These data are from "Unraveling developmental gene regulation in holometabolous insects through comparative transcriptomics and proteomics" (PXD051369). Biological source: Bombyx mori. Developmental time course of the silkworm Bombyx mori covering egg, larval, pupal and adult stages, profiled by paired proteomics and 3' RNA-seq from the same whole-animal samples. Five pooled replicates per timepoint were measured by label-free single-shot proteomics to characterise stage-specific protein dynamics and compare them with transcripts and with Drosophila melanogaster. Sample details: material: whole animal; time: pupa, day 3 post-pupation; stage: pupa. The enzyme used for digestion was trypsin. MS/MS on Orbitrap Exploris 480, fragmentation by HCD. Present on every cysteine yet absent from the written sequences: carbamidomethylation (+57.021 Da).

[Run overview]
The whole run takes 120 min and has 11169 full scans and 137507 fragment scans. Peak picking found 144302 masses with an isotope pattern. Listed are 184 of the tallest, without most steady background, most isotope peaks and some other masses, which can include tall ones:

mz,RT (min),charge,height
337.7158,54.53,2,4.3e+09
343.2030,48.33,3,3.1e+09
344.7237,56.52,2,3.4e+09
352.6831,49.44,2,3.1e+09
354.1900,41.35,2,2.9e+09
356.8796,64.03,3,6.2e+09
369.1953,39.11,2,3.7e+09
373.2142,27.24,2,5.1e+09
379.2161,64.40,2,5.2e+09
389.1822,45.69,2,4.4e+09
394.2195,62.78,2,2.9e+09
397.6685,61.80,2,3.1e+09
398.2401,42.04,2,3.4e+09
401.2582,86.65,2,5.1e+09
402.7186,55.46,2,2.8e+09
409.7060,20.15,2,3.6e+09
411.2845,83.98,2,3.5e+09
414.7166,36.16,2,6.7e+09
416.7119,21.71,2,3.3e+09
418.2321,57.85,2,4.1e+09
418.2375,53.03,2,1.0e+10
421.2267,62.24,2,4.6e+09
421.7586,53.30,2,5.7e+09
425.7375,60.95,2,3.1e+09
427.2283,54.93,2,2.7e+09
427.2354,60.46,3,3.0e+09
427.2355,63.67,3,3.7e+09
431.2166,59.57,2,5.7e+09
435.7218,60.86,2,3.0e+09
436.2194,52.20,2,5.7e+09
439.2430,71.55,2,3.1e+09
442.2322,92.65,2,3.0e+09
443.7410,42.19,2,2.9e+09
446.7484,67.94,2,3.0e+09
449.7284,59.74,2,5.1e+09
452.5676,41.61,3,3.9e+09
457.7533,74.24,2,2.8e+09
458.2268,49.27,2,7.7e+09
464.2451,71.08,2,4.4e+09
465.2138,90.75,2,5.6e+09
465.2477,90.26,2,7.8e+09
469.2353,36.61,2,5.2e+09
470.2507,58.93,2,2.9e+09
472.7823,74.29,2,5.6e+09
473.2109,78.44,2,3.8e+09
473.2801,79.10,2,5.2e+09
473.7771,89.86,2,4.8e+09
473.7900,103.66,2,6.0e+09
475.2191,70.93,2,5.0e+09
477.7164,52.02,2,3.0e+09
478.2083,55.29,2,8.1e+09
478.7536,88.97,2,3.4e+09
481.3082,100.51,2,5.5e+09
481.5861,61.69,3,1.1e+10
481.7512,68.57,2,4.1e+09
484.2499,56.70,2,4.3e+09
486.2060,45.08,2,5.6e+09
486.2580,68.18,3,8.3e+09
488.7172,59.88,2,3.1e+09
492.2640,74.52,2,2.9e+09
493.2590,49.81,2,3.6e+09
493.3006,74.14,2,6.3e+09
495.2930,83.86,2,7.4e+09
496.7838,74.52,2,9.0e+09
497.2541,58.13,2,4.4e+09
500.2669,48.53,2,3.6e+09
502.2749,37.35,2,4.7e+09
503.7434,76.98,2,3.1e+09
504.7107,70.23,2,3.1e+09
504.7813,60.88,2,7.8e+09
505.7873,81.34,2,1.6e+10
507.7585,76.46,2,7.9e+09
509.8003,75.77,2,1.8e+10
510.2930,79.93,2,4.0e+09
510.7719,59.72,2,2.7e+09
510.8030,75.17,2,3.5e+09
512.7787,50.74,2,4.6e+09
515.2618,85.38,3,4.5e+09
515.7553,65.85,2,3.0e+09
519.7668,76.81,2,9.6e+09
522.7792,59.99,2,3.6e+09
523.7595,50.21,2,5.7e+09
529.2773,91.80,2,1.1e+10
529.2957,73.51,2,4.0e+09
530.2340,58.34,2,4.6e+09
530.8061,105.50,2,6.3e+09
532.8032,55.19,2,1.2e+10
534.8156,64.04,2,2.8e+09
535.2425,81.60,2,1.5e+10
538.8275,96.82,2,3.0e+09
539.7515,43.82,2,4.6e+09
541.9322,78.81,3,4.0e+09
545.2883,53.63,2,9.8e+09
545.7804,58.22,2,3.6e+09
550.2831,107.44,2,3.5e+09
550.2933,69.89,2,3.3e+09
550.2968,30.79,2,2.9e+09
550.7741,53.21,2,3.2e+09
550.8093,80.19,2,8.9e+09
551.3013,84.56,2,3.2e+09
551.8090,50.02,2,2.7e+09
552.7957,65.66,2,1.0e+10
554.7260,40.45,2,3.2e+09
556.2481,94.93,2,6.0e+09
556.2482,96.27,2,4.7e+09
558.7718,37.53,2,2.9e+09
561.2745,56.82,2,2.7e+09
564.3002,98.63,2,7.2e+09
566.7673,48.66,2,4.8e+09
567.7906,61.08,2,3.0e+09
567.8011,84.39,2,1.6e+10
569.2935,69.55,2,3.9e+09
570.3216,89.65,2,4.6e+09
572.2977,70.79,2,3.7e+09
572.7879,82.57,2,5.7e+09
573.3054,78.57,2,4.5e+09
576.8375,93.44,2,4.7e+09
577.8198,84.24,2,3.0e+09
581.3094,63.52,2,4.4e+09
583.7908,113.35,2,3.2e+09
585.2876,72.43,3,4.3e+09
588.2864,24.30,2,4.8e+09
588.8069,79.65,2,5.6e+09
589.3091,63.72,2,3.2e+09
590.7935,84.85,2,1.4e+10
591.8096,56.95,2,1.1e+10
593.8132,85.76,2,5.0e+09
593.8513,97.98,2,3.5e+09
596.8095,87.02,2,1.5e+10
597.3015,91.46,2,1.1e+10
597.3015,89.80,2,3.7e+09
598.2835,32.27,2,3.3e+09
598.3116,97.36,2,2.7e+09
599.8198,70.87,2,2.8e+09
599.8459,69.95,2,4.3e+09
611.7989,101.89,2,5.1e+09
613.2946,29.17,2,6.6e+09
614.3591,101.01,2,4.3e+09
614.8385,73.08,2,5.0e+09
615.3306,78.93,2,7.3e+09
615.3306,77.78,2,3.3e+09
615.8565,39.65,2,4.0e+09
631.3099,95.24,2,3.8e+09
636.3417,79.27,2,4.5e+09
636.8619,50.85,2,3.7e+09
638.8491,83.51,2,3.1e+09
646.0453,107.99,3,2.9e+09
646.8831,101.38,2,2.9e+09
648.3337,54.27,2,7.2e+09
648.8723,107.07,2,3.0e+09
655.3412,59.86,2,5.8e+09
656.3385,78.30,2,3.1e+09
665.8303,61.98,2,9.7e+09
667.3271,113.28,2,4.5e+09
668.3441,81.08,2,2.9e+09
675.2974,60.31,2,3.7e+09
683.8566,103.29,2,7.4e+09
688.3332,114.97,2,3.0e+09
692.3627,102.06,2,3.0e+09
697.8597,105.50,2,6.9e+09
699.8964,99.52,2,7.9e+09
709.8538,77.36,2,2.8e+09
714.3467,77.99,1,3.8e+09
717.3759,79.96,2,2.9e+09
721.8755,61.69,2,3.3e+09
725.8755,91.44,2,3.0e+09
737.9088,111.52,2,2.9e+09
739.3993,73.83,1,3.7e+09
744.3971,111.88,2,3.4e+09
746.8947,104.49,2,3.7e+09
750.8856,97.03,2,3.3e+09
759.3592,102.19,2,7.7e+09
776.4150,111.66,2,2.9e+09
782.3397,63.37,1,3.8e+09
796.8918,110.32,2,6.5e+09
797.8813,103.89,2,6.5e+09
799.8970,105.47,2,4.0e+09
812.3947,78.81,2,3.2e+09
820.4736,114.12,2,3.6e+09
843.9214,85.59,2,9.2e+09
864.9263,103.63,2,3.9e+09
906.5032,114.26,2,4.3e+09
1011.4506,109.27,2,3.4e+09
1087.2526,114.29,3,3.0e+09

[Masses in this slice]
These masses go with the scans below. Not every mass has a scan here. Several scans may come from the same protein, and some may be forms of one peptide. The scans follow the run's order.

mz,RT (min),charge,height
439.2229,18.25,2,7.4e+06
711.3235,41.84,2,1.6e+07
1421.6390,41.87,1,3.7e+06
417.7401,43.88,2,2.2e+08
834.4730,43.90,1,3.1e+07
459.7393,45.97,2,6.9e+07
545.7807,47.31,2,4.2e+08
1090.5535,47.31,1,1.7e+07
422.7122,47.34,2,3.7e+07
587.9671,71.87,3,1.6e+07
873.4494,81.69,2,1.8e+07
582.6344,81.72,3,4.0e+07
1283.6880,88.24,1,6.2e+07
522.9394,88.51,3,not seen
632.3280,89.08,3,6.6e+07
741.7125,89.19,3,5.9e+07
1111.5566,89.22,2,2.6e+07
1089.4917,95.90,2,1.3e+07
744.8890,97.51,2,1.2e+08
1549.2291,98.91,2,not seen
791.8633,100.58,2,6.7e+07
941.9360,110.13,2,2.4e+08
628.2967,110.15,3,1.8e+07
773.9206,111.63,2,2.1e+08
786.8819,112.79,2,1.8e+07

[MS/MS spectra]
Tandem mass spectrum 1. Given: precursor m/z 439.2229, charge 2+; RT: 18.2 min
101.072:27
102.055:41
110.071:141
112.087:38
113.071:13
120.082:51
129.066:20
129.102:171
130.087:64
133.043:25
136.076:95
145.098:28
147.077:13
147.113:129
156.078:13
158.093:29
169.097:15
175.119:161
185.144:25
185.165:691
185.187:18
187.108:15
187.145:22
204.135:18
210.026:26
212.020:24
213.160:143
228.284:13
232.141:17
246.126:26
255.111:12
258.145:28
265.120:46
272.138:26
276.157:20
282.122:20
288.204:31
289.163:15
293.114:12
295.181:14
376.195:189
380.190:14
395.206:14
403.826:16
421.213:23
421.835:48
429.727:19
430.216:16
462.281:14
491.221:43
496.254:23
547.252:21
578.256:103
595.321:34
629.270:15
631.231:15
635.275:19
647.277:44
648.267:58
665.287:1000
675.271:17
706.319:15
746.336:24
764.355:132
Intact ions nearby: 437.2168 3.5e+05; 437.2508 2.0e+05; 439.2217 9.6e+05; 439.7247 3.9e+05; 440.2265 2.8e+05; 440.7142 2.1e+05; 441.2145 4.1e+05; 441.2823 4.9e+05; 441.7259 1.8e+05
Suggested sequence: LVSSDSNR
Probability: 0.99
Lower-ranked matches: none close
Assigned peaks:
665.287 y6
185.165 a2
376.195 y3
175.119 y1
213.160 b2
764.355 y7
578.256 y5
648.267 y6-NH3
647.277 y6-H2O
491.221 y4
112.087 R-NH3 immonium
158.093 y1-NH3
272.138 y2-NH3
430.216 parent-H2O++
187.108 internal VS
289.163 y2
169.097 internal VS-H2O

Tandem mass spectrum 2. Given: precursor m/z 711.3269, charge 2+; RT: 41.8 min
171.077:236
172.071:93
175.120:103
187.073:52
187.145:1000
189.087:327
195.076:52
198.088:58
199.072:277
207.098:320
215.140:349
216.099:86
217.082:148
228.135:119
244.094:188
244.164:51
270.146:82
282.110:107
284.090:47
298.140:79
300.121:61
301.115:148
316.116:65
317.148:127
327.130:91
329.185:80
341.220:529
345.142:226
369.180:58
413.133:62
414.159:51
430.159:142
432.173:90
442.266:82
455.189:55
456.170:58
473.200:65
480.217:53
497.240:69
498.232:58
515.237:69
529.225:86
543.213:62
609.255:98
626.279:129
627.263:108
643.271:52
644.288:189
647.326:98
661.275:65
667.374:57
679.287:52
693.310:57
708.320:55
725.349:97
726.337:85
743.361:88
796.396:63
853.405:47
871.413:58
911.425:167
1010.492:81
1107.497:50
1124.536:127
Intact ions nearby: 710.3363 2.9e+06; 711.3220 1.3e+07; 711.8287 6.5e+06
Suggested sequence: TLNGEEVQTDQST
Probability: 0.99
Lower-ranked matches: none close
Assigned peaks:
187.145 a2
215.140 b2
189.087 y2-H2O
207.098 y2
199.072 internal TD-H2O
345.142 internal QTD
644.288 b6
244.094 internal DQ
301.115 internal NGE
217.082 internal TD
430.159 internal NGEE
626.279 b6-H2O
317.148 y3-H2O
228.135 internal LN
627.263 b6-NH3
725.349 b7-H2O
172.071 internal NG
327.130 internal QTD-H2O
432.173 y4-H2O
743.361 b7
216.099 internal QS
726.337 b7-NH3
329.185 b3
515.237 b5
497.240 b5-H2O
473.200 internal QTDQ
316.116 internal GEE
661.275 y6-H2O
871.413 b8
198.088 internal QS-H2O
369.180 b4-NH3
679.287 y6
187.073 internal GE
853.405 b8-H2O

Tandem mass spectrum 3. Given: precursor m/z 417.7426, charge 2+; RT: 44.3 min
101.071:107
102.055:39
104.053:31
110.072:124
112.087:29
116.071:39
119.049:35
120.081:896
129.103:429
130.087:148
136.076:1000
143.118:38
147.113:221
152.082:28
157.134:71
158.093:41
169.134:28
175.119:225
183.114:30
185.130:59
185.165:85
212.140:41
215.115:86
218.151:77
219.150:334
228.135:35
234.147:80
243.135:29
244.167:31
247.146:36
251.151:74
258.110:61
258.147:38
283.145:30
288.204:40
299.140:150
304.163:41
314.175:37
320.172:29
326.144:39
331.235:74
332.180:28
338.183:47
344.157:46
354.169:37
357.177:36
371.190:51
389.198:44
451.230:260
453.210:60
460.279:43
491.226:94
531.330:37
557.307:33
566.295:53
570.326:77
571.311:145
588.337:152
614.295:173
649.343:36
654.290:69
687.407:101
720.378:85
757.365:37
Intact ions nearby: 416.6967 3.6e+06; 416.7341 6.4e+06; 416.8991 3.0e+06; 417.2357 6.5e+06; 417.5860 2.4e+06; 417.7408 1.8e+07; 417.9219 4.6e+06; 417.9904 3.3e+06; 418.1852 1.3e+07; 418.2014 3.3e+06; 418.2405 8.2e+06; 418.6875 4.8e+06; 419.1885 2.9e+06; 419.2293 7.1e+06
Suggested sequence: FVQELAK
Probability: 0.90
Lower-ranked matches: none close
Assigned peaks:
120.081 F immonium
129.103 y1-H2O
219.150 a2
147.113 y1
588.337 y5
130.087 y1-NH3
571.311 y5-NH3
101.071 Q immonium
687.407 y6
218.151 y2
570.326 y5-H2O
331.235 y3
460.279 y4
102.055 E immonium
314.175 internal ELA
247.146 b2
357.177 internal VQE

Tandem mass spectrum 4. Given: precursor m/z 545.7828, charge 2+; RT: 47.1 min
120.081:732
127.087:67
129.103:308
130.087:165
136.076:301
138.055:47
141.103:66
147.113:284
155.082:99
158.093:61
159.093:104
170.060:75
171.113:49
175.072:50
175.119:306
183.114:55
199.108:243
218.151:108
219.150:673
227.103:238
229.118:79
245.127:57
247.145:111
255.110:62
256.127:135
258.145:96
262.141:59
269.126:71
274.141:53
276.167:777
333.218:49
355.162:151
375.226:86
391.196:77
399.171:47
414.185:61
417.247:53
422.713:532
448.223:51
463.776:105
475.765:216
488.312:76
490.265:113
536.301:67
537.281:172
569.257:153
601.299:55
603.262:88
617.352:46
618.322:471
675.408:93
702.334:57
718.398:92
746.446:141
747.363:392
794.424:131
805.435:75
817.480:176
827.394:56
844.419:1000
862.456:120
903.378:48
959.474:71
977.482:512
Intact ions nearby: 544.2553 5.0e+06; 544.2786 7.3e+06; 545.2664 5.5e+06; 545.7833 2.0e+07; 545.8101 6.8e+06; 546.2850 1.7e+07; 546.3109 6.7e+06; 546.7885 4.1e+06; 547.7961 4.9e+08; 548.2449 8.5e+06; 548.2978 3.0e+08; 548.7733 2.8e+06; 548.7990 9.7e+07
Suggested sequence: FVPEQVDTR
Probability: 0.98
Lower-ranked matches: none close
Assigned peaks:
844.419 y7
276.167 y2
120.081 F immonium
219.150 a2
422.713 y7++
618.322 y5
747.363 y6
175.119 y1
199.108 internal PE-CO
227.103 internal PE
569.257 internal PEQVD
355.162 internal PEQ
490.265 y4
247.145 b2
391.196 y3
158.093 y1-NH3
827.394 y7-NH3
601.299 b5

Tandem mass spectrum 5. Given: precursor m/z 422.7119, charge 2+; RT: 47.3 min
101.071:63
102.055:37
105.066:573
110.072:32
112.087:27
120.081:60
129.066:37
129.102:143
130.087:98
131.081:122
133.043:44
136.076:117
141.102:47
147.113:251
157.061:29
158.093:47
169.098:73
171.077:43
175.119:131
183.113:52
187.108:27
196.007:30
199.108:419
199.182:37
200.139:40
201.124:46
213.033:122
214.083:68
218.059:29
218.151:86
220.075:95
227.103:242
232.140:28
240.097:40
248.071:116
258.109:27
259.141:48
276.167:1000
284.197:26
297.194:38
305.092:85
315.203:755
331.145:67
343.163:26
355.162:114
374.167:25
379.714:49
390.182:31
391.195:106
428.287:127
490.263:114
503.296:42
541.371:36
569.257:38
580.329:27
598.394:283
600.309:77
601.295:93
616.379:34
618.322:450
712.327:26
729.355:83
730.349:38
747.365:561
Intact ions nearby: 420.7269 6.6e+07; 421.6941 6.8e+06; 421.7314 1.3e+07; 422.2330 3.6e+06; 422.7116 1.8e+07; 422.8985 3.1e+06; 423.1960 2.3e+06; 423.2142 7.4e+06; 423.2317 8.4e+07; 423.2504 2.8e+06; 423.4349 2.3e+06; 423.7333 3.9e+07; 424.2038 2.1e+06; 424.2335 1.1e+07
Relative to scan 4, this peptide measures about 246.14 Da lighter. The two peak together, so the shorter may have broken off the longer in the ion source. Shared peaks include that scan's y1, y2, y3, y4, y5 and y6. Shifted by that mass: scan 4's b5 to 355.162 (b3 here).
Suggested sequence: PEQVDTR
Probability: 0.99
Lower-ranked matches: none close
Assigned peaks:
276.167 y2
747.365 y6
618.322 y5
199.108 a2
227.103 b2
175.119 y1
355.162 b3
490.263 y4
391.195 y3
601.295 y5-NH3
729.355 y6-H2O
600.309 y5-H2O
101.071 Q immonium
259.141 y2-NH3
158.093 y1-NH3
240.097 internal EQ-H2O
569.257 b5
102.055 E immonium
112.087 R-NH3 immonium
258.109 internal EQ
343.163 internal QVD
374.167 y3-NH3

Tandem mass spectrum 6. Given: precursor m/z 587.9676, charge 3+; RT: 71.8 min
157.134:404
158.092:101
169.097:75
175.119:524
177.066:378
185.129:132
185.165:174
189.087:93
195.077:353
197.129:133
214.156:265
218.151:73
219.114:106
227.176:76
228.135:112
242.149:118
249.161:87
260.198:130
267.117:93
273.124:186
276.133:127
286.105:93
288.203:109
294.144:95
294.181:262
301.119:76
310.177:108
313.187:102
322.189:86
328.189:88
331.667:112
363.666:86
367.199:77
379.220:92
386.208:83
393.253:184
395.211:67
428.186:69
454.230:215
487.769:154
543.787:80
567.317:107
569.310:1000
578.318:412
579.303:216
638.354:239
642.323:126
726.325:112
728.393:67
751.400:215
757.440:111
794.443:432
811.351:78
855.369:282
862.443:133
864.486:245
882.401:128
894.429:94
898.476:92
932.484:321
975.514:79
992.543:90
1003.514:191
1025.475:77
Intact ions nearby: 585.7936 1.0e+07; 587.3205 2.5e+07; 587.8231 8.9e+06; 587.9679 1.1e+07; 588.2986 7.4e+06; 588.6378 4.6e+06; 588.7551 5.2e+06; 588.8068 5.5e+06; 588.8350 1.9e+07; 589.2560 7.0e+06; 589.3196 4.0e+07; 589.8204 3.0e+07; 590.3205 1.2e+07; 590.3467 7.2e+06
Suggested sequence: ALHGAEM[+15.9949]ELGVAISGYK
Probability: 0.99
Lower-ranked matches: none close
Assigned peaks:
794.443 y8
157.134 a2
855.369 b8
638.354 y6
454.230 y4
185.129 b2
726.325 b7
228.135 internal GVA
310.177 y2
567.317 y5
322.189 b3
363.666 b7++
367.199 y3
1025.475 b10
428.186 b8++

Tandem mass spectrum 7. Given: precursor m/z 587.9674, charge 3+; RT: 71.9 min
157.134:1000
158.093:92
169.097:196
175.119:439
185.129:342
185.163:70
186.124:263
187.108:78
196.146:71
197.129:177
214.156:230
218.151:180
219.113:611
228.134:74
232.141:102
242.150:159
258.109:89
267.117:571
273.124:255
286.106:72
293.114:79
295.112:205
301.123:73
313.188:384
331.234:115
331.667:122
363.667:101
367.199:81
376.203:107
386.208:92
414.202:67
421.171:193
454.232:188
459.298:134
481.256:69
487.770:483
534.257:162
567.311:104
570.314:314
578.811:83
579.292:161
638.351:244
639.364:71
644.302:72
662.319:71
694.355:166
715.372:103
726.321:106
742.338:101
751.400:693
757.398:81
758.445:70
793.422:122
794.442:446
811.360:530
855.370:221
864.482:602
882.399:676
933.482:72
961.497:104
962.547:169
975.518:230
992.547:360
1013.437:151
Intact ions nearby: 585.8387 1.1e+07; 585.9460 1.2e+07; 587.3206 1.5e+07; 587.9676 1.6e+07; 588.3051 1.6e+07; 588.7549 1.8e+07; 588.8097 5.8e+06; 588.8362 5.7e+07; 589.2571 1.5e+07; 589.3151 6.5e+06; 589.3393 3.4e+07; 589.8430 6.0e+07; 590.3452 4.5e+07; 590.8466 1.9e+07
Same precursor as scan 6 and at about the same time. The peaks in common include scan 6's b7, b7++, b8, y3, y4, y5, y6 and y8.
Suggested sequence: ALHGAEM[+15.9949]ELGVAISGYK
Probability: 0.99
Lower-ranked matches: none close
Assigned peaks:
157.134 a2
794.442 y8
185.129 b2
638.351 y6
855.370 b8
454.232 y4
579.292 b6
726.321 b7
567.311 y5
363.667 b7++
258.109 internal GAE
367.199 y3
228.134 internal GVA

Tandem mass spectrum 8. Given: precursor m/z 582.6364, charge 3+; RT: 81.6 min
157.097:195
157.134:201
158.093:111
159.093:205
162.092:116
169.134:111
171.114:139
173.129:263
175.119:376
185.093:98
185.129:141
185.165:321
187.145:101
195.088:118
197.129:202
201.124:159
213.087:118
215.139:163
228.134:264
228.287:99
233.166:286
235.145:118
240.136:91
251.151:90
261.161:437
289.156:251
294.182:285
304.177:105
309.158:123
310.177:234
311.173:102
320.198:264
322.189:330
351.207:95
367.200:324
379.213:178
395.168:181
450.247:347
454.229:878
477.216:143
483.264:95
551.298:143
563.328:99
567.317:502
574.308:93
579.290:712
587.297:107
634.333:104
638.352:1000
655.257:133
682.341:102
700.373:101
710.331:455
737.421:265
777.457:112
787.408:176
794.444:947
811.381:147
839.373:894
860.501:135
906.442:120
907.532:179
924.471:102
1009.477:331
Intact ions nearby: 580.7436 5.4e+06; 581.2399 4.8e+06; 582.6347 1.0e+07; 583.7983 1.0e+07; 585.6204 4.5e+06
Compared with scan 7, the neutral mass is about 15.99 Da lighter. Recurring here: that scan's b2, b6, y3, y4, y5, y6 and y8. Shifted by that mass: that scan's b7 to 710.331, b8 to 839.373.
Suggested sequence: ALHGAEMELGVAISGYK
Probability: 0.99
Lower-ranked matches: none close
Assigned peaks:
638.352 y6
794.444 y8
839.373 b8
454.229 y4
579.290 b6
567.317 y5
710.331 b7
450.247 b5
1009.477 b10
322.189 b3
367.200 y3
737.421 y7
228.134 internal GVA
173.129 internal IS-CO
310.177 y2
157.134 a2
157.097 internal GV
395.168 internal HGAE
907.532 y9
379.213 b4
201.124 internal IS
811.381 a8
551.298 a6
185.129 b2
171.114 internal LG
195.088 internal HG
304.177 b3-H2O
682.341 a7
251.151 internal LH

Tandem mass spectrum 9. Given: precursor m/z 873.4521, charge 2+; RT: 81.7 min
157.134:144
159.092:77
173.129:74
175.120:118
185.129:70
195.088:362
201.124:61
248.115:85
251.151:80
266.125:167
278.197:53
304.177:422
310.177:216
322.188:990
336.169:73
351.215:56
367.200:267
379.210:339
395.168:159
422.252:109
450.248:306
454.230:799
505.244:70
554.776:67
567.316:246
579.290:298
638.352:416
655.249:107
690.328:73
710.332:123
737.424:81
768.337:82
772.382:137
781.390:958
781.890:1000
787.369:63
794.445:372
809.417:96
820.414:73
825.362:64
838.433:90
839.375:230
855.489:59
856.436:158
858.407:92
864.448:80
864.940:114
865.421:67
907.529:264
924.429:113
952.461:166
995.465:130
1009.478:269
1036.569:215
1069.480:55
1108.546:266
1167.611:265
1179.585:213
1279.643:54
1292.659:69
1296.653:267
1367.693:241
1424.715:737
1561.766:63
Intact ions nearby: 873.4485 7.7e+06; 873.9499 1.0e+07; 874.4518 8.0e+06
Same neutral mass as scan 8, in a different charge state and at about the same time. Shared peaks include that scan's y2, y3, y4, y5, y6, y7, y8 and y9.
Suggested sequence: ALHGAEMELGVAISGYK
Probability: 0.99
Lower-ranked matches: none close
Assigned peaks:
781.890 y15++ isotope
322.188 b3
781.390 y15++
454.230 y4
1424.715 y14
304.177 b3-H2O
638.352 y6
794.445 y8
195.088 internal HG
379.210 b4
450.248 b5
579.290 b6
1009.478 b10
367.200 y3
1296.653 y12
1108.546 b11
1167.611 y11
907.529 y9
567.316 y5
1367.693 y13
839.375 b8
310.177 y2
1036.569 y10
1179.585 b12
266.125 internal HGA
952.461 b9
395.168 internal HGAE
157.134 a2
772.382 y15-H2O++
710.332 b7
864.940 parent-NH3++
422.252 a5
737.424 y7
864.448 parent-H2O++
251.151 internal LH
173.129 internal IS-CO
505.244 b10++
185.129 b2
1292.659 b13
554.776 b11++
1561.766 y15
201.124 internal IS
351.215 a4

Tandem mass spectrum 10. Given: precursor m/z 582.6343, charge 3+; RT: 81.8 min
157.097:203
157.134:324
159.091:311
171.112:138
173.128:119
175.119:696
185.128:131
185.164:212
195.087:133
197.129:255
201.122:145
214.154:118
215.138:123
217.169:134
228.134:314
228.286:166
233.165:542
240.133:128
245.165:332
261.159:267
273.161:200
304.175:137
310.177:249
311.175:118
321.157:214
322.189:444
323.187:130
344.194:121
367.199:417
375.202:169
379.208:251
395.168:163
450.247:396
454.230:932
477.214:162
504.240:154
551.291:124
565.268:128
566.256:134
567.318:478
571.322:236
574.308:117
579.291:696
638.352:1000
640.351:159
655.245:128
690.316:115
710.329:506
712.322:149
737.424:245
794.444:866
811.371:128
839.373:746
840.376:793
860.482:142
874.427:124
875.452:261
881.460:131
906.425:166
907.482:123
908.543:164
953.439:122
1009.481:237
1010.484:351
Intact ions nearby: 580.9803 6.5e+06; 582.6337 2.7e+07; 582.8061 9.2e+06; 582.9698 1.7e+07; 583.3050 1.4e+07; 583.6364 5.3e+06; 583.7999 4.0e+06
Same precursor as scan 8 and at about the same time. The peaks in common include scan 8's b10, y2, y3, y4, y5, y6, y7 and y8.
Suggested sequence: ALHGAEMELGVAISGYK
Probability: 0.99
Lower-ranked matches: none close
Assigned peaks:
638.352 y6
454.230 y4
794.444 y8
840.376 b8 isotope
839.373 b8
579.291 b6
710.329 b7
567.318 y5
322.189 b3
367.199 y3
450.247 b5
157.134 a2
228.134 internal GVA
379.208 b4
310.177 y2
737.424 y7
1009.481 b10
157.097 internal GV
395.168 internal HGAE
201.122 internal IS
171.112 internal LG
304.175 b3-H2O
195.087 internal HG
185.128 b2
173.128 internal IS-CO

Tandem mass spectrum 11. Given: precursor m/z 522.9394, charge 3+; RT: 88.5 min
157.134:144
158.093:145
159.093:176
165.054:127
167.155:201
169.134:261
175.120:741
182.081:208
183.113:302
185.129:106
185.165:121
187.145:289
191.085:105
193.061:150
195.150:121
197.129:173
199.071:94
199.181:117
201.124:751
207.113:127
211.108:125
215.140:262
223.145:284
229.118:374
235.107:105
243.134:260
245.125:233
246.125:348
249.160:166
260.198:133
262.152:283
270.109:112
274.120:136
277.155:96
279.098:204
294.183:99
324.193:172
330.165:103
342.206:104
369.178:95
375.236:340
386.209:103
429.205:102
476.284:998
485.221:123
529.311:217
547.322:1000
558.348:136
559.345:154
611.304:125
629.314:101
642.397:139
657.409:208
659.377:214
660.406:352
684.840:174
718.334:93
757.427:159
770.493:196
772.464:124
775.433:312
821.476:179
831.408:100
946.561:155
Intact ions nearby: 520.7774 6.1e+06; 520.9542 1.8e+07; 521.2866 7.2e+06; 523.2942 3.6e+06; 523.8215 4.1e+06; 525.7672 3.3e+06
Suggested sequence: EVIESAYDLATISR
Probability: 0.99
Lower-ranked matches: none close
Assigned peaks:
547.322 y5
476.284 y4
201.124 a2
175.120 y1
229.118 b2
660.406 y6
375.236 y3
775.433 y7
187.145 internal TI-CO
262.152 y2
215.140 internal TI
243.134 internal IE
245.125 y2-NH3
529.311 y5-H2O
279.098 internal YD
197.129 internal TI-H2O
324.193 b3-H2O
757.427 y7-H2O
158.093 y1-NH3
157.134 internal LA-CO
642.397 y6-H2O
207.113 internal AY-CO
211.108 b2-H2O
611.304 b6-H2O
185.129 internal LA
235.107 internal AY
342.206 b3
330.165 internal IES
629.314 b6

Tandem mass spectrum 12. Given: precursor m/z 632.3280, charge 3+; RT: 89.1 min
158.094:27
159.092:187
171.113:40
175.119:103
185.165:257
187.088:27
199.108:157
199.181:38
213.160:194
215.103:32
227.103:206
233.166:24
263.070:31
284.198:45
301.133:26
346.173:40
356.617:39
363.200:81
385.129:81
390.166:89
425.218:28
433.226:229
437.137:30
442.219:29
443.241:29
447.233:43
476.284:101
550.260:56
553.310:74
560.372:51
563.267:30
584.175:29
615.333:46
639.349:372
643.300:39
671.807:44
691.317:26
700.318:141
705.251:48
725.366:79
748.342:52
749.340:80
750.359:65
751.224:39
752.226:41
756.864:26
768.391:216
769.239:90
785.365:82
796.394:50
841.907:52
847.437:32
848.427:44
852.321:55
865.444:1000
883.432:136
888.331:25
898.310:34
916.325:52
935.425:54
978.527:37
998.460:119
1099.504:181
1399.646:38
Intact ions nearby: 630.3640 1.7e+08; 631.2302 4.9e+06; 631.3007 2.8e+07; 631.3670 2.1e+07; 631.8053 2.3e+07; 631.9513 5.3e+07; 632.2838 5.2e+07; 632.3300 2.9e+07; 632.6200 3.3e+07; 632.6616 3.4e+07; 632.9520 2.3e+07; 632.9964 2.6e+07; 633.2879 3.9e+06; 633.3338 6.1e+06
Suggested sequence: VLLGLGGWTDSAGDKYSR
Probability: 0.99
Lower-ranked matches: none close
Assigned peaks:
185.165 a2
213.160 b2
159.092 W immonium
1099.504 y10
700.318 y13++
883.432 y8
998.460 y9
175.119 y1
785.365 y15++
725.366 y6
553.310 y4
550.260 y10++
748.342 y14-NH3++
841.907 y16++
796.394 y7
284.198 internal LLG
671.807 y12++
643.300 y11++
1399.646 y13
442.219 y8++
425.218 y3
158.094 y1-NH3
756.864 y14++
301.133 internal GGW
691.317 y13-H2O++
Likely interfering peptide: SSM[+15.9949]DM[+15.9949]QGFIPEYLSTR/3 at m/z 631.95, with y3 363.200, b4 437.137, y4 476.284, b5 584.175, y5 639.349, y6 768.391, y7 865.444, b8 916.325, y8 978.527

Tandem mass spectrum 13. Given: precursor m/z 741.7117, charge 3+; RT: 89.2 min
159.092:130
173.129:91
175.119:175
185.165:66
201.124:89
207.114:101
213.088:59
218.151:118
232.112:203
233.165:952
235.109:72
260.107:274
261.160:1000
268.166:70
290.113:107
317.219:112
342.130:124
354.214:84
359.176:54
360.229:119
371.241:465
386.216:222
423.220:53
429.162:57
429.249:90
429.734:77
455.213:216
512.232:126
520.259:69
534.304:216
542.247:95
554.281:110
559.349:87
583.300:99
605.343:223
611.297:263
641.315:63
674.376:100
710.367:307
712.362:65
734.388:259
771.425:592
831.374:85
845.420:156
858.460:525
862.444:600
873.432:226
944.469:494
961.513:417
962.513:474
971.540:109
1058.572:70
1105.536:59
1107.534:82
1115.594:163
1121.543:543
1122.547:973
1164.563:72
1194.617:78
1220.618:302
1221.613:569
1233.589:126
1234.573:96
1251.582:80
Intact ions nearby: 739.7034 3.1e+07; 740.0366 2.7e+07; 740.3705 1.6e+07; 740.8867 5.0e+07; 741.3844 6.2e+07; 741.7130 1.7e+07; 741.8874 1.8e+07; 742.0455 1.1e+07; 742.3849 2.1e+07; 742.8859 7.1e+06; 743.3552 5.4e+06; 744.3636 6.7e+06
Suggested sequence: LCTHVVYAYGSLSPDELVAK via the M+1 peak
Probability: 0.99
Lower-ranked matches: none close
Assigned peaks:
771.425 y7
858.460 y8
944.469 b8
710.367 b6
611.297 b5
873.432 b7
386.216 y7++
455.213 internal PDEL
1115.594 y11
512.232 b4
1233.589 b11-H2O
342.130 internal PDE
218.151 y2
317.219 y3
554.281 internal PDELV
971.540 y9
674.376 y6
583.300 a5
201.124 y2-NH3
559.349 y5
1107.534 b9
1251.582 b11
429.734 y8++
1164.563 b10
1058.572 y10
429.162 internal SPDE

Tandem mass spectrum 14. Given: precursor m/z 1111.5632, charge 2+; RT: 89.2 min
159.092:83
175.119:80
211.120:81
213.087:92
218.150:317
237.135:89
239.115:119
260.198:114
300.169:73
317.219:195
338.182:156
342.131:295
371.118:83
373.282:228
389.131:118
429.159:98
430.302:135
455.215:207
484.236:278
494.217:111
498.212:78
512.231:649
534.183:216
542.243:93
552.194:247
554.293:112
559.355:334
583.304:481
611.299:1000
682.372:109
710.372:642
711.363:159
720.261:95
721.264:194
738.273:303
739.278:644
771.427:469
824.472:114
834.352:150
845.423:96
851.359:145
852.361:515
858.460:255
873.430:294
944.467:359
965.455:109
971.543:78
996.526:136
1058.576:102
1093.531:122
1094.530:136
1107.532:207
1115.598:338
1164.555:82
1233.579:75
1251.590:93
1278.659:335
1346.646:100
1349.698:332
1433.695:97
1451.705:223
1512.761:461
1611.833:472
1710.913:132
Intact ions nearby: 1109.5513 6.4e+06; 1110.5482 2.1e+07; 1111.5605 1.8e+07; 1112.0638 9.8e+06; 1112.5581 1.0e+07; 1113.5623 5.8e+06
Suggested sequence: LCTHVVYAYGSLSPDELVAK
Probability: 0.99
Lower-ranked matches: none close
Assigned peaks:
611.299 b5
512.231 b4
710.372 b6
583.304 a5
1611.833 y15
771.427 y7
1512.761 y14
944.467 b8
1115.598 y11
1278.659 y12
1349.698 y13
218.150 y2
342.131 internal PDE
873.430 b7
484.236 a4
858.460 y8
1451.705 b13
455.215 internal PDEL
1107.532 b9
317.219 y3
338.182 internal THV
430.302 y4
1710.913 y16
239.115 internal TH
494.217 b4-H2O
682.372 a6
1058.576 y10
1433.695 b13-H2O
1251.590 b11
213.087 internal PD
237.135 internal HV
1164.555 b10
211.120 internal TH-CO
971.543 y9
498.212 internal CTHV
1233.579 b11-H2O

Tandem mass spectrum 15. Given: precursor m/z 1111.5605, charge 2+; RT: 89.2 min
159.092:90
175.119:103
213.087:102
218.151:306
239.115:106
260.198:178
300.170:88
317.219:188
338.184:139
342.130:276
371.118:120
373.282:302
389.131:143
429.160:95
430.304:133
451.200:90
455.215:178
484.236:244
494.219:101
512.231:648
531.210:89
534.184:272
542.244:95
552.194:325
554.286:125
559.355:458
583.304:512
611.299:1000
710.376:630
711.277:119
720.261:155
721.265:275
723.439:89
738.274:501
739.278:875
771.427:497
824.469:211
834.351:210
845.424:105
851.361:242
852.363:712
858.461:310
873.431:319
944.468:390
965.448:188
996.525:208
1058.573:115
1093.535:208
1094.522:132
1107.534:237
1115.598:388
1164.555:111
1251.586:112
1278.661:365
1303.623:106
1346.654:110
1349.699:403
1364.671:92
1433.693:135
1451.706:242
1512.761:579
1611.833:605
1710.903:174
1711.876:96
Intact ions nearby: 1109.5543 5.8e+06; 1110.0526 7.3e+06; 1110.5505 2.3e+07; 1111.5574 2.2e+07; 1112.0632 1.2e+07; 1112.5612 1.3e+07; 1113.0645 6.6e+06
The same precursor as scan 14 and at about the same time. The peaks in common include scan 14's y8, y10, y11, y12, y13, y14, y15 and y16.
Suggested sequence: LCTHVVYAYGSLSPDELVAK
Probability: 0.99
Lower-ranked matches: none close
Assigned peaks:
611.299 b5
512.231 b4
1611.833 y15
1512.761 y14
583.304 a5
771.427 y7
1349.699 y13
944.468 b8
1115.598 y11
1278.661 y12
873.431 b7
858.461 y8
218.151 y2
342.130 internal PDE
484.236 a4
1451.706 b13
1107.534 b9
317.219 y3
455.215 internal PDEL
1710.903 y16
338.184 internal THV
1433.693 b13-H2O
430.304 y4
554.286 internal PDELV
1058.573 y10
1251.586 b11
1164.555 b10
1346.654 b12-H2O
239.115 internal TH
213.087 internal PD
494.219 b4-H2O
429.160 internal SPDE
1364.671 b12

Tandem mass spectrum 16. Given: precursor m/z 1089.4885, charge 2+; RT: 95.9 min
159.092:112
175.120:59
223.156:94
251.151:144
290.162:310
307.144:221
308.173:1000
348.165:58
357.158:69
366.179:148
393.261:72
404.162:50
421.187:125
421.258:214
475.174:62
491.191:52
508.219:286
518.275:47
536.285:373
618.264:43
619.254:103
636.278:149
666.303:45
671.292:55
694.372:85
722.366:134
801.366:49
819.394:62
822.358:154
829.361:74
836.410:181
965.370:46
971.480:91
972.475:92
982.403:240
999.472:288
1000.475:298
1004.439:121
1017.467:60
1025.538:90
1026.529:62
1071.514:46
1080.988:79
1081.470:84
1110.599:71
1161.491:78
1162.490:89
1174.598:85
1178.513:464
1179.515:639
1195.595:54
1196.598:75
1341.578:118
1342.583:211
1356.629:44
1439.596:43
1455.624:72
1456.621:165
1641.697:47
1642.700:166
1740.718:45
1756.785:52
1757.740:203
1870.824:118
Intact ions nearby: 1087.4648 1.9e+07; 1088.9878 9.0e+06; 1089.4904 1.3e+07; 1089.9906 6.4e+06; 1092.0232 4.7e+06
Suggested sequence: GLHLDWNYPVCWQSNCK via the M+1 peak
Probability: 0.99
Lower-ranked matches: none close
Assigned peaks:
308.173 b3
1179.515 y9 isotope
1178.513 y9
536.285 b5
290.162 b3-H2O
1000.475 b8 isotope
999.472 b8
508.219 y4
307.144 y2
421.258 b4
1342.583 y10 isotope
836.410 b7
1642.700 y12 isotope
1456.621 y11 isotope
822.358 y6
636.278 y5
366.179 internal HLD
251.151 internal LH
722.366 b6
421.187 y3
1341.578 y10
1870.824 b15
159.092 W immonium
619.254 y5-NH3
223.156 internal LH-CO
972.475 a8 isotope
971.480 a8
1162.490 y9-NH3 isotope
694.372 a6
1081.470 y8
1161.491 y9-NH3
1196.598 b10 isotope
1455.624 y11
393.261 a4
357.158 internal PVC
475.174 internal CWQ
671.292 y10++
1195.595 b10
491.191 y4-NH3
1756.785 b14
404.162 y3-NH3
1641.697 y12
518.275 b5-H2O
965.370 y7-NH3
618.264 y5-H2O

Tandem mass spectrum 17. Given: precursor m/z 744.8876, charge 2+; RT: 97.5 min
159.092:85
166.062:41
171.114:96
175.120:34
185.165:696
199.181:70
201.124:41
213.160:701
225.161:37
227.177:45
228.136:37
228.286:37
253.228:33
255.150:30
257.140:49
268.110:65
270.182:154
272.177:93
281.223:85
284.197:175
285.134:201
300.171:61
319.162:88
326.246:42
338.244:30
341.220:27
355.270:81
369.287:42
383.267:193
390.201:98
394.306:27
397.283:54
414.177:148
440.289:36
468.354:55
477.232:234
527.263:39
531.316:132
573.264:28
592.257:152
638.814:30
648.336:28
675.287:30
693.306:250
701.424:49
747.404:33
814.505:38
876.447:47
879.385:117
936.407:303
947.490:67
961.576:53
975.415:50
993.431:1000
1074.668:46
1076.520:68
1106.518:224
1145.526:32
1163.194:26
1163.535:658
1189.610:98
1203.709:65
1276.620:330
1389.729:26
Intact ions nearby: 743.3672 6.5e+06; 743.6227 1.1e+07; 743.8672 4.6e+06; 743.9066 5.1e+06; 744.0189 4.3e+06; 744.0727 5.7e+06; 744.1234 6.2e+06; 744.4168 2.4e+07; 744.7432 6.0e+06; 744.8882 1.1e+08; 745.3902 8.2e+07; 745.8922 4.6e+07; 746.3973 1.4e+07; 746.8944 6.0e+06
Compared with scan 12, this peptide measures about 406.20 Da lighter. The peaks in common include that scan's b2. Shifted by that mass: scan 12's y6 to 319.162 (y3 here), y7 to 390.201 (y4 here), y8 to 477.232 (y5 here), y9 to 592.257 (y6 here), y10 to 693.306 (y7 here).
Suggested sequence: VLLGLGGWTDSAGDK
Probability: 0.99
Lower-ranked matches: none close
Assigned peaks:
993.431 y10
213.160 b2
185.165 a2
1163.535 y12
1276.620 y13
936.407 y9
693.306 y7
477.232 y5
1106.518 y11
383.267 b4
284.197 internal LLG
592.257 y6
879.385 y8
390.201 y4
171.114 internal LG
319.162 y3
159.092 W immonium
355.270 a4
199.181 internal LL-CO
397.283 internal LLGL
975.415 y10-H2O
227.177 internal LL
326.246 b3
228.136 internal GLG
1145.526 y12-H2O
638.814 y13++
573.264 y12-H2O++
341.220 internal LGLG

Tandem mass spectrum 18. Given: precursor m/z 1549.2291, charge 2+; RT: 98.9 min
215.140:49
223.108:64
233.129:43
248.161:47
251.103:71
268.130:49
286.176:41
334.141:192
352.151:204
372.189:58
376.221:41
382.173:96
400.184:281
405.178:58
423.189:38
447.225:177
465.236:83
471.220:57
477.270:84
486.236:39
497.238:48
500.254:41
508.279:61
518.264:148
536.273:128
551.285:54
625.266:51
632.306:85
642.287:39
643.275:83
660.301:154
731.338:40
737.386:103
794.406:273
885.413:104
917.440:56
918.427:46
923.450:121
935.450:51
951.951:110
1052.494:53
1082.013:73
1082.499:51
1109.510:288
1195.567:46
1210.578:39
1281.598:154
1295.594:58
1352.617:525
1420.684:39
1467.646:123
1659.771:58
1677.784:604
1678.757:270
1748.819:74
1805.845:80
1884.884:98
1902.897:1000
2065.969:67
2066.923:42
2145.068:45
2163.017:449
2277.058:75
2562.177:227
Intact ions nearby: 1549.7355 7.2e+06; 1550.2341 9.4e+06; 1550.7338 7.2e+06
Suggested sequence: SYTLAPSTNPYPGAPIDGWGEEGPYTQTK
Probability: 0.99
Lower-ranked matches: none close
Assigned peaks:
1902.897 y18
1677.784 y15
1352.617 y12
2163.017 y20
1109.510 y10
400.184 internal PSTN
794.406 y7
2562.177 y24
352.151 b3
334.141 b3-H2O
447.225 b4-H2O
660.301 internal PSTNPY
1281.598 y24++
518.264 b5-H2O
536.273 b5
1467.646 y13
923.450 y8
951.951 y18++
737.386 y6
1884.884 y18-H2O
477.270 y4
465.236 b4
1805.845 y17
2277.058 y21
1748.819 y16
1082.013 y20++
251.103 b2
2065.969 y19
223.108 a2
508.279 a5
1659.771 y15-H2O
1295.594 y11
917.440 b9-H2O
551.285 internal PGAPID
1052.494 y9
935.450 b9
215.140 internal TL
497.238 internal PSTNP
248.161 y2
918.427 b9-NH3
1195.567 b11
376.221 y3
286.176 internal TLA
486.236 internal PYPGA
1420.684 b14

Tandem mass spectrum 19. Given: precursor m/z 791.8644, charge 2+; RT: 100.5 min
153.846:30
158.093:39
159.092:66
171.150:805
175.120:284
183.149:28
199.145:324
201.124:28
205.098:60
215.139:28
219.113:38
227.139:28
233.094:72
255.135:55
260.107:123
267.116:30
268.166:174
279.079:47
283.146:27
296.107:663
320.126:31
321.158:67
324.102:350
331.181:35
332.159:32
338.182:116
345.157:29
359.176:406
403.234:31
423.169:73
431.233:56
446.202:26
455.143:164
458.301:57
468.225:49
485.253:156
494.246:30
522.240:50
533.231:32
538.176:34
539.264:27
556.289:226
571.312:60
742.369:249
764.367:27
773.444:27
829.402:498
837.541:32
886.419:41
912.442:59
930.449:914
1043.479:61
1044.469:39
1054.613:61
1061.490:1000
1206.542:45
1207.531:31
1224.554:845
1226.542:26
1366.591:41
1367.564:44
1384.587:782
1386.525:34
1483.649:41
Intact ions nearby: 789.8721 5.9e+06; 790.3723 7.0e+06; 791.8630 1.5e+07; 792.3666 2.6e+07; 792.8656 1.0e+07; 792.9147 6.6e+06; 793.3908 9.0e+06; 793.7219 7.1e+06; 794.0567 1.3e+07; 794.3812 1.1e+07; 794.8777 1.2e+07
Suggested sequence: VVCYMTSWAFYR
Probability: 0.99
Lower-ranked matches: none close
Assigned peaks:
1061.490 y8
930.449 y7
1224.554 y9
171.150 a2
1384.587 y10
296.107 internal CY-CO
829.402 y6
359.176 b3
324.102 internal CY
199.145 b2
175.120 y1
742.369 y5
556.289 y4
455.143 internal CYM
485.253 y3
260.107 internal VC
338.182 y2
423.169 internal VCY
321.158 y2-NH3
159.092 W immonium
1043.479 y8-H2O
912.442 y7-H2O
522.240 b4
468.225 y3-NH3
1206.542 y9-H2O
1367.564 y10-NH3
1483.649 y11
158.093 y1-NH3
1044.469 y8-NH3
219.113 internal AF
331.181 a3
320.126 internal MTS
1207.531 y9-NH3
494.246 a4
345.157 internal SWA
539.264 y4-NH3
446.202 internal TSWA

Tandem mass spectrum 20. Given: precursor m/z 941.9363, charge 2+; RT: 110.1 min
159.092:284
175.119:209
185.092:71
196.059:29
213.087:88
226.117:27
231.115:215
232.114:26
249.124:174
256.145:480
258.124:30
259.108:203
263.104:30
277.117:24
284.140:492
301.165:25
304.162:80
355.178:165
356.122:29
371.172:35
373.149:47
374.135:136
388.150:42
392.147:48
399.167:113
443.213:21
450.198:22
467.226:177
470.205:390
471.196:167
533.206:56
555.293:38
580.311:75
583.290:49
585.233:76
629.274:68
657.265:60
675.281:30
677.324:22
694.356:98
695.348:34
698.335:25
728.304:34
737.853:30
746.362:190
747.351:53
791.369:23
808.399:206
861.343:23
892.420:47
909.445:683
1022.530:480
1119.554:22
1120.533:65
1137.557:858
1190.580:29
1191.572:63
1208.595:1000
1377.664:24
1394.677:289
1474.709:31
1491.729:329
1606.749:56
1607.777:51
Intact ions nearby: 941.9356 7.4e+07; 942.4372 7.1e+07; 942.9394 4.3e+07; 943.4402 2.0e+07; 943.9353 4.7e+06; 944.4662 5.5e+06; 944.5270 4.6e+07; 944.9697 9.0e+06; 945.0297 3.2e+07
Suggested sequence: EFDPWADITNNLYER
Probability: 0.99
Lower-ranked matches: none close
Assigned peaks:
1208.595 y10
1137.557 y9
909.445 y7
284.140 internal PW
1022.530 y8
256.145 internal PW-CO
470.205 internal DPWA
1491.729 y12
1394.677 y11
159.092 W immonium
175.119 y1
808.399 y6
259.108 b2-H2O
746.362 y12++
467.226 y3
249.124 a2
355.178 internal PWA
374.135 b3-H2O
399.167 internal DPW
694.356 y5
213.087 internal DP
304.162 y2
580.311 y4
185.092 internal DP-CO
1120.533 y9-NH3
1191.572 y10-NH3
657.265 b5-H2O
1606.749 y13
583.290 internal PWADI
392.147 b3
892.420 y7-NH3
373.149 internal WAD
728.304 b6-H2O
1474.709 y12-NH3
258.124 internal WA
263.104 internal FD
737.853 y12-NH3++
675.281 b5
1190.580 y10-H2O
277.117 b2
791.369 y6-NH3
861.343 b7
450.198 y3-NH3
1119.554 y9-H2O
677.324 y5-NH3

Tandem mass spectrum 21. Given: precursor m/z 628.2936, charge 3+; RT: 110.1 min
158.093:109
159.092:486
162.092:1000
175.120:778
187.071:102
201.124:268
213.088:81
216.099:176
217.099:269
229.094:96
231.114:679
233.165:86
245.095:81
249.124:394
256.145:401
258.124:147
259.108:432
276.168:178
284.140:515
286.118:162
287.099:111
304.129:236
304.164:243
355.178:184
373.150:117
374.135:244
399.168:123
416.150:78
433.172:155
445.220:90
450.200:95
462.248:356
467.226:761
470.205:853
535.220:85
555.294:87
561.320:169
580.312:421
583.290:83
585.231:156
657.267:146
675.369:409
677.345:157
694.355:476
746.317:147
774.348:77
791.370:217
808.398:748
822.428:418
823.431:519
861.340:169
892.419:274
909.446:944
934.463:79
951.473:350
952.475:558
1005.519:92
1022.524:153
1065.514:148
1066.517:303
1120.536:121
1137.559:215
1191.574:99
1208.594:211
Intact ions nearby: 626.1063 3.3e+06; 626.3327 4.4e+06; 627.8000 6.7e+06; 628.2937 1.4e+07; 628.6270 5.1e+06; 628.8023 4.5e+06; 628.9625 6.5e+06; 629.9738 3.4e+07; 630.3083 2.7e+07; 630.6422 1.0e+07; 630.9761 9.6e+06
Same neutral mass as scan 20, at another charge and at about the same time. Shared peaks include scan 20's y3, y4, y5, y6, y7, y8, y9 and y10.
Suggested sequence: EFDPWADITNNLYER
Probability: 0.99
Lower-ranked matches: none close
Assigned peaks:
909.446 y7
470.205 internal DPWA
175.120 y1
467.226 y3
808.398 y6
284.140 internal PW
159.092 W immonium
694.355 y5
259.108 b2-H2O
580.312 y4
256.145 internal PW-CO
249.124 a2
892.419 y7-NH3
374.135 b3-H2O
304.164 y2
791.370 y6-NH3
1137.559 y9
1208.594 y10
355.178 internal PWA
216.099 internal TN
861.340 b7
1022.524 y8
258.124 internal WA
746.317 b6
657.267 b5-H2O
399.168 internal DPW
1120.536 y9-NH3
373.150 internal WAD
158.093 y1-NH3
187.071 internal AD
1191.574 y10-NH3
229.094 internal NN
450.200 y3-NH3
583.290 internal PWADI
213.088 internal DP

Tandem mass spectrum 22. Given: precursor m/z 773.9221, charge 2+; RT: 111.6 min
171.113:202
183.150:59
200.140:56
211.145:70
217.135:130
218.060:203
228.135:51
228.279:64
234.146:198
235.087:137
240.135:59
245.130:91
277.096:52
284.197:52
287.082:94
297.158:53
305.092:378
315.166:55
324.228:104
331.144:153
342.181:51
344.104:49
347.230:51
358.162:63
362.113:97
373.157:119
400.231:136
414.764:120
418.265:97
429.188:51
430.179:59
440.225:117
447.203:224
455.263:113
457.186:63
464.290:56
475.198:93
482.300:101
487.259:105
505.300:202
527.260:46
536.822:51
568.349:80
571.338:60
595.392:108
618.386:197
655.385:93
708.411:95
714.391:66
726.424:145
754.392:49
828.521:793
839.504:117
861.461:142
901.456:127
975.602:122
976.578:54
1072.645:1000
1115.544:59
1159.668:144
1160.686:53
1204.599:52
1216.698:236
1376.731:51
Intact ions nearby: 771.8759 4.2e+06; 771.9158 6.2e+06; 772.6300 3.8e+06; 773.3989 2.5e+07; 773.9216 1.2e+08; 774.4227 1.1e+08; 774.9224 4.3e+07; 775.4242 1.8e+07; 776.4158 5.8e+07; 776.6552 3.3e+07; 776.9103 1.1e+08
Suggested sequence: GLCGSPFPILSAISK
Probability: 0.99
Lower-ranked matches: none close
Assigned peaks:
1072.645 y10
828.521 y8
305.092 internal CGS
1216.698 y12
447.203 a5
218.060 internal CG
171.113 b2
505.300 y5
234.146 y2
618.386 y6
331.144 b3
1159.668 y11
217.135 internal PF-CO
414.764 y8++
455.263 internal PFPI
324.228 internal PIL
482.300 internal PILSA
418.265 y4
287.082 internal CGS-H2O
475.198 b5
655.385 internal PFPILS
245.130 internal PF
568.349 internal PFPIL
211.145 internal PI
457.186 b5-H2O
571.338 y11-H2O++
183.150 internal PI-CO
347.230 y3
1376.731 y13
536.822 y10++
342.181 internal PFP

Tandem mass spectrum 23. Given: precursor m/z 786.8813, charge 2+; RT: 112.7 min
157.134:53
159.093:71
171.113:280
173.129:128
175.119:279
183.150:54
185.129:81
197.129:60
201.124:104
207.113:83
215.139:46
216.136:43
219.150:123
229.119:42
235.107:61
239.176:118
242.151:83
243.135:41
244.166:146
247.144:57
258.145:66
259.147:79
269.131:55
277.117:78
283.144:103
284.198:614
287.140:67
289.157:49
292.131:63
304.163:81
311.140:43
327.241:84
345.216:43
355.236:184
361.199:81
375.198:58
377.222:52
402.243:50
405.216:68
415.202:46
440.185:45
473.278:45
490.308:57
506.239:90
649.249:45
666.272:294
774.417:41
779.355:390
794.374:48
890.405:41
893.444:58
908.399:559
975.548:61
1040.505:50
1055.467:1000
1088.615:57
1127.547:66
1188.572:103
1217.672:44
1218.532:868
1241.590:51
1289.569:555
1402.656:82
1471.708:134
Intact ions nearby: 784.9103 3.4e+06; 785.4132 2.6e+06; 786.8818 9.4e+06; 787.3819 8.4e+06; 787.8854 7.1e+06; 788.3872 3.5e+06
Suggested sequence: GLLAYFEICMAER
Probability: 0.99
Lower-ranked matches: none close
Assigned peaks:
1055.467 y8
1218.532 y9
284.198 b3
908.399 y7
1289.569 y10
779.355 y6
666.272 y5
171.113 b2
175.119 y1
355.236 b4
283.144 internal YF-CO
506.239 y4
327.241 a4
207.113 internal AY-CO
1402.656 y11
185.129 internal LA
304.163 y2
277.117 internal FE
287.140 y2-NH3
235.107 internal AY
375.198 y3
157.134 internal LA-CO
215.139 internal EI-CO
440.185 internal YFE
649.249 y5-NH3
311.140 internal YF
243.135 internal EI

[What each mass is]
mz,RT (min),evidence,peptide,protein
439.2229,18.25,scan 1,LVSSDSNR,BmChiR1
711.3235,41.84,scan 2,TLNGEEVQTDQST,BmChiR1
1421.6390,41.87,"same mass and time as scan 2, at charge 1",TLNGEEVQTDQST,BmChiR1
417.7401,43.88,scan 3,FVQELAK,BmChiR1
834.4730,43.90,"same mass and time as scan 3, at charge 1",FVQELAK,BmChiR1
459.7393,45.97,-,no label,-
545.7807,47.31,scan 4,FVPEQVDTR,BmChiR1
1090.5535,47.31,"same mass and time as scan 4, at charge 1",FVPEQVDTR,BmChiR1
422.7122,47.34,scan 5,PEQVDTR,BmChiR1
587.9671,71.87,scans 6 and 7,ALHGAEM[+15.9949]ELGVAISGYK,BmChiR1
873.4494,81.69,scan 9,ALHGAEMELGVAISGYK,BmChiR1
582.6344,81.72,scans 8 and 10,ALHGAEMELGVAISGYK,BmChiR1
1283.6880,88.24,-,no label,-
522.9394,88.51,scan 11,EVIESAYDLATISR,BmChiR1
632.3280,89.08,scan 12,VLLGLGGWTDSAGDKYSR,BmChiR1
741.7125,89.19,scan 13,LCTHVVYAYGSLSPDELVAK via the M+1 peak,BmChiR1
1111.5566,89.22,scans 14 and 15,LCTHVVYAYGSLSPDELVAK,BmChiR1
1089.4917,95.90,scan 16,GLHLDWNYPVCWQSNCK via the M+1 peak,BmChiR1
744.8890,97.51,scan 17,VLLGLGGWTDSAGDK,BmChiR1
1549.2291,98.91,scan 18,SYTLAPSTNPYPGAPIDGWGEEGPYTQTK,BmChiR1
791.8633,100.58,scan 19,VVCYMTSWAFYR,BmChiR1
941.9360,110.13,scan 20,EFDPWADITNNLYER,BmChiR1
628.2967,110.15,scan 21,EFDPWADITNNLYER,BmChiR1
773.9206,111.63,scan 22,GLCGSPFPILSAISK,BmChiR1
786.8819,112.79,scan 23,GLLAYFEICMAER,BmChiR1

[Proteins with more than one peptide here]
- Scans 1, 2, 3, 4, 5, 6, 7, 8, 9, 10, 11, 12, 13, 14, 15, 16, 17, 18, 19, 20, 21, 22 and 23: 16 peptides of Chitinase-related protein 1 (BmChiR1, Q9BLI6). These scans cover residues 396-437, 495-522, 639-650, 656-699, 708-733, 751-767 and 780-817 of its 1080 residues.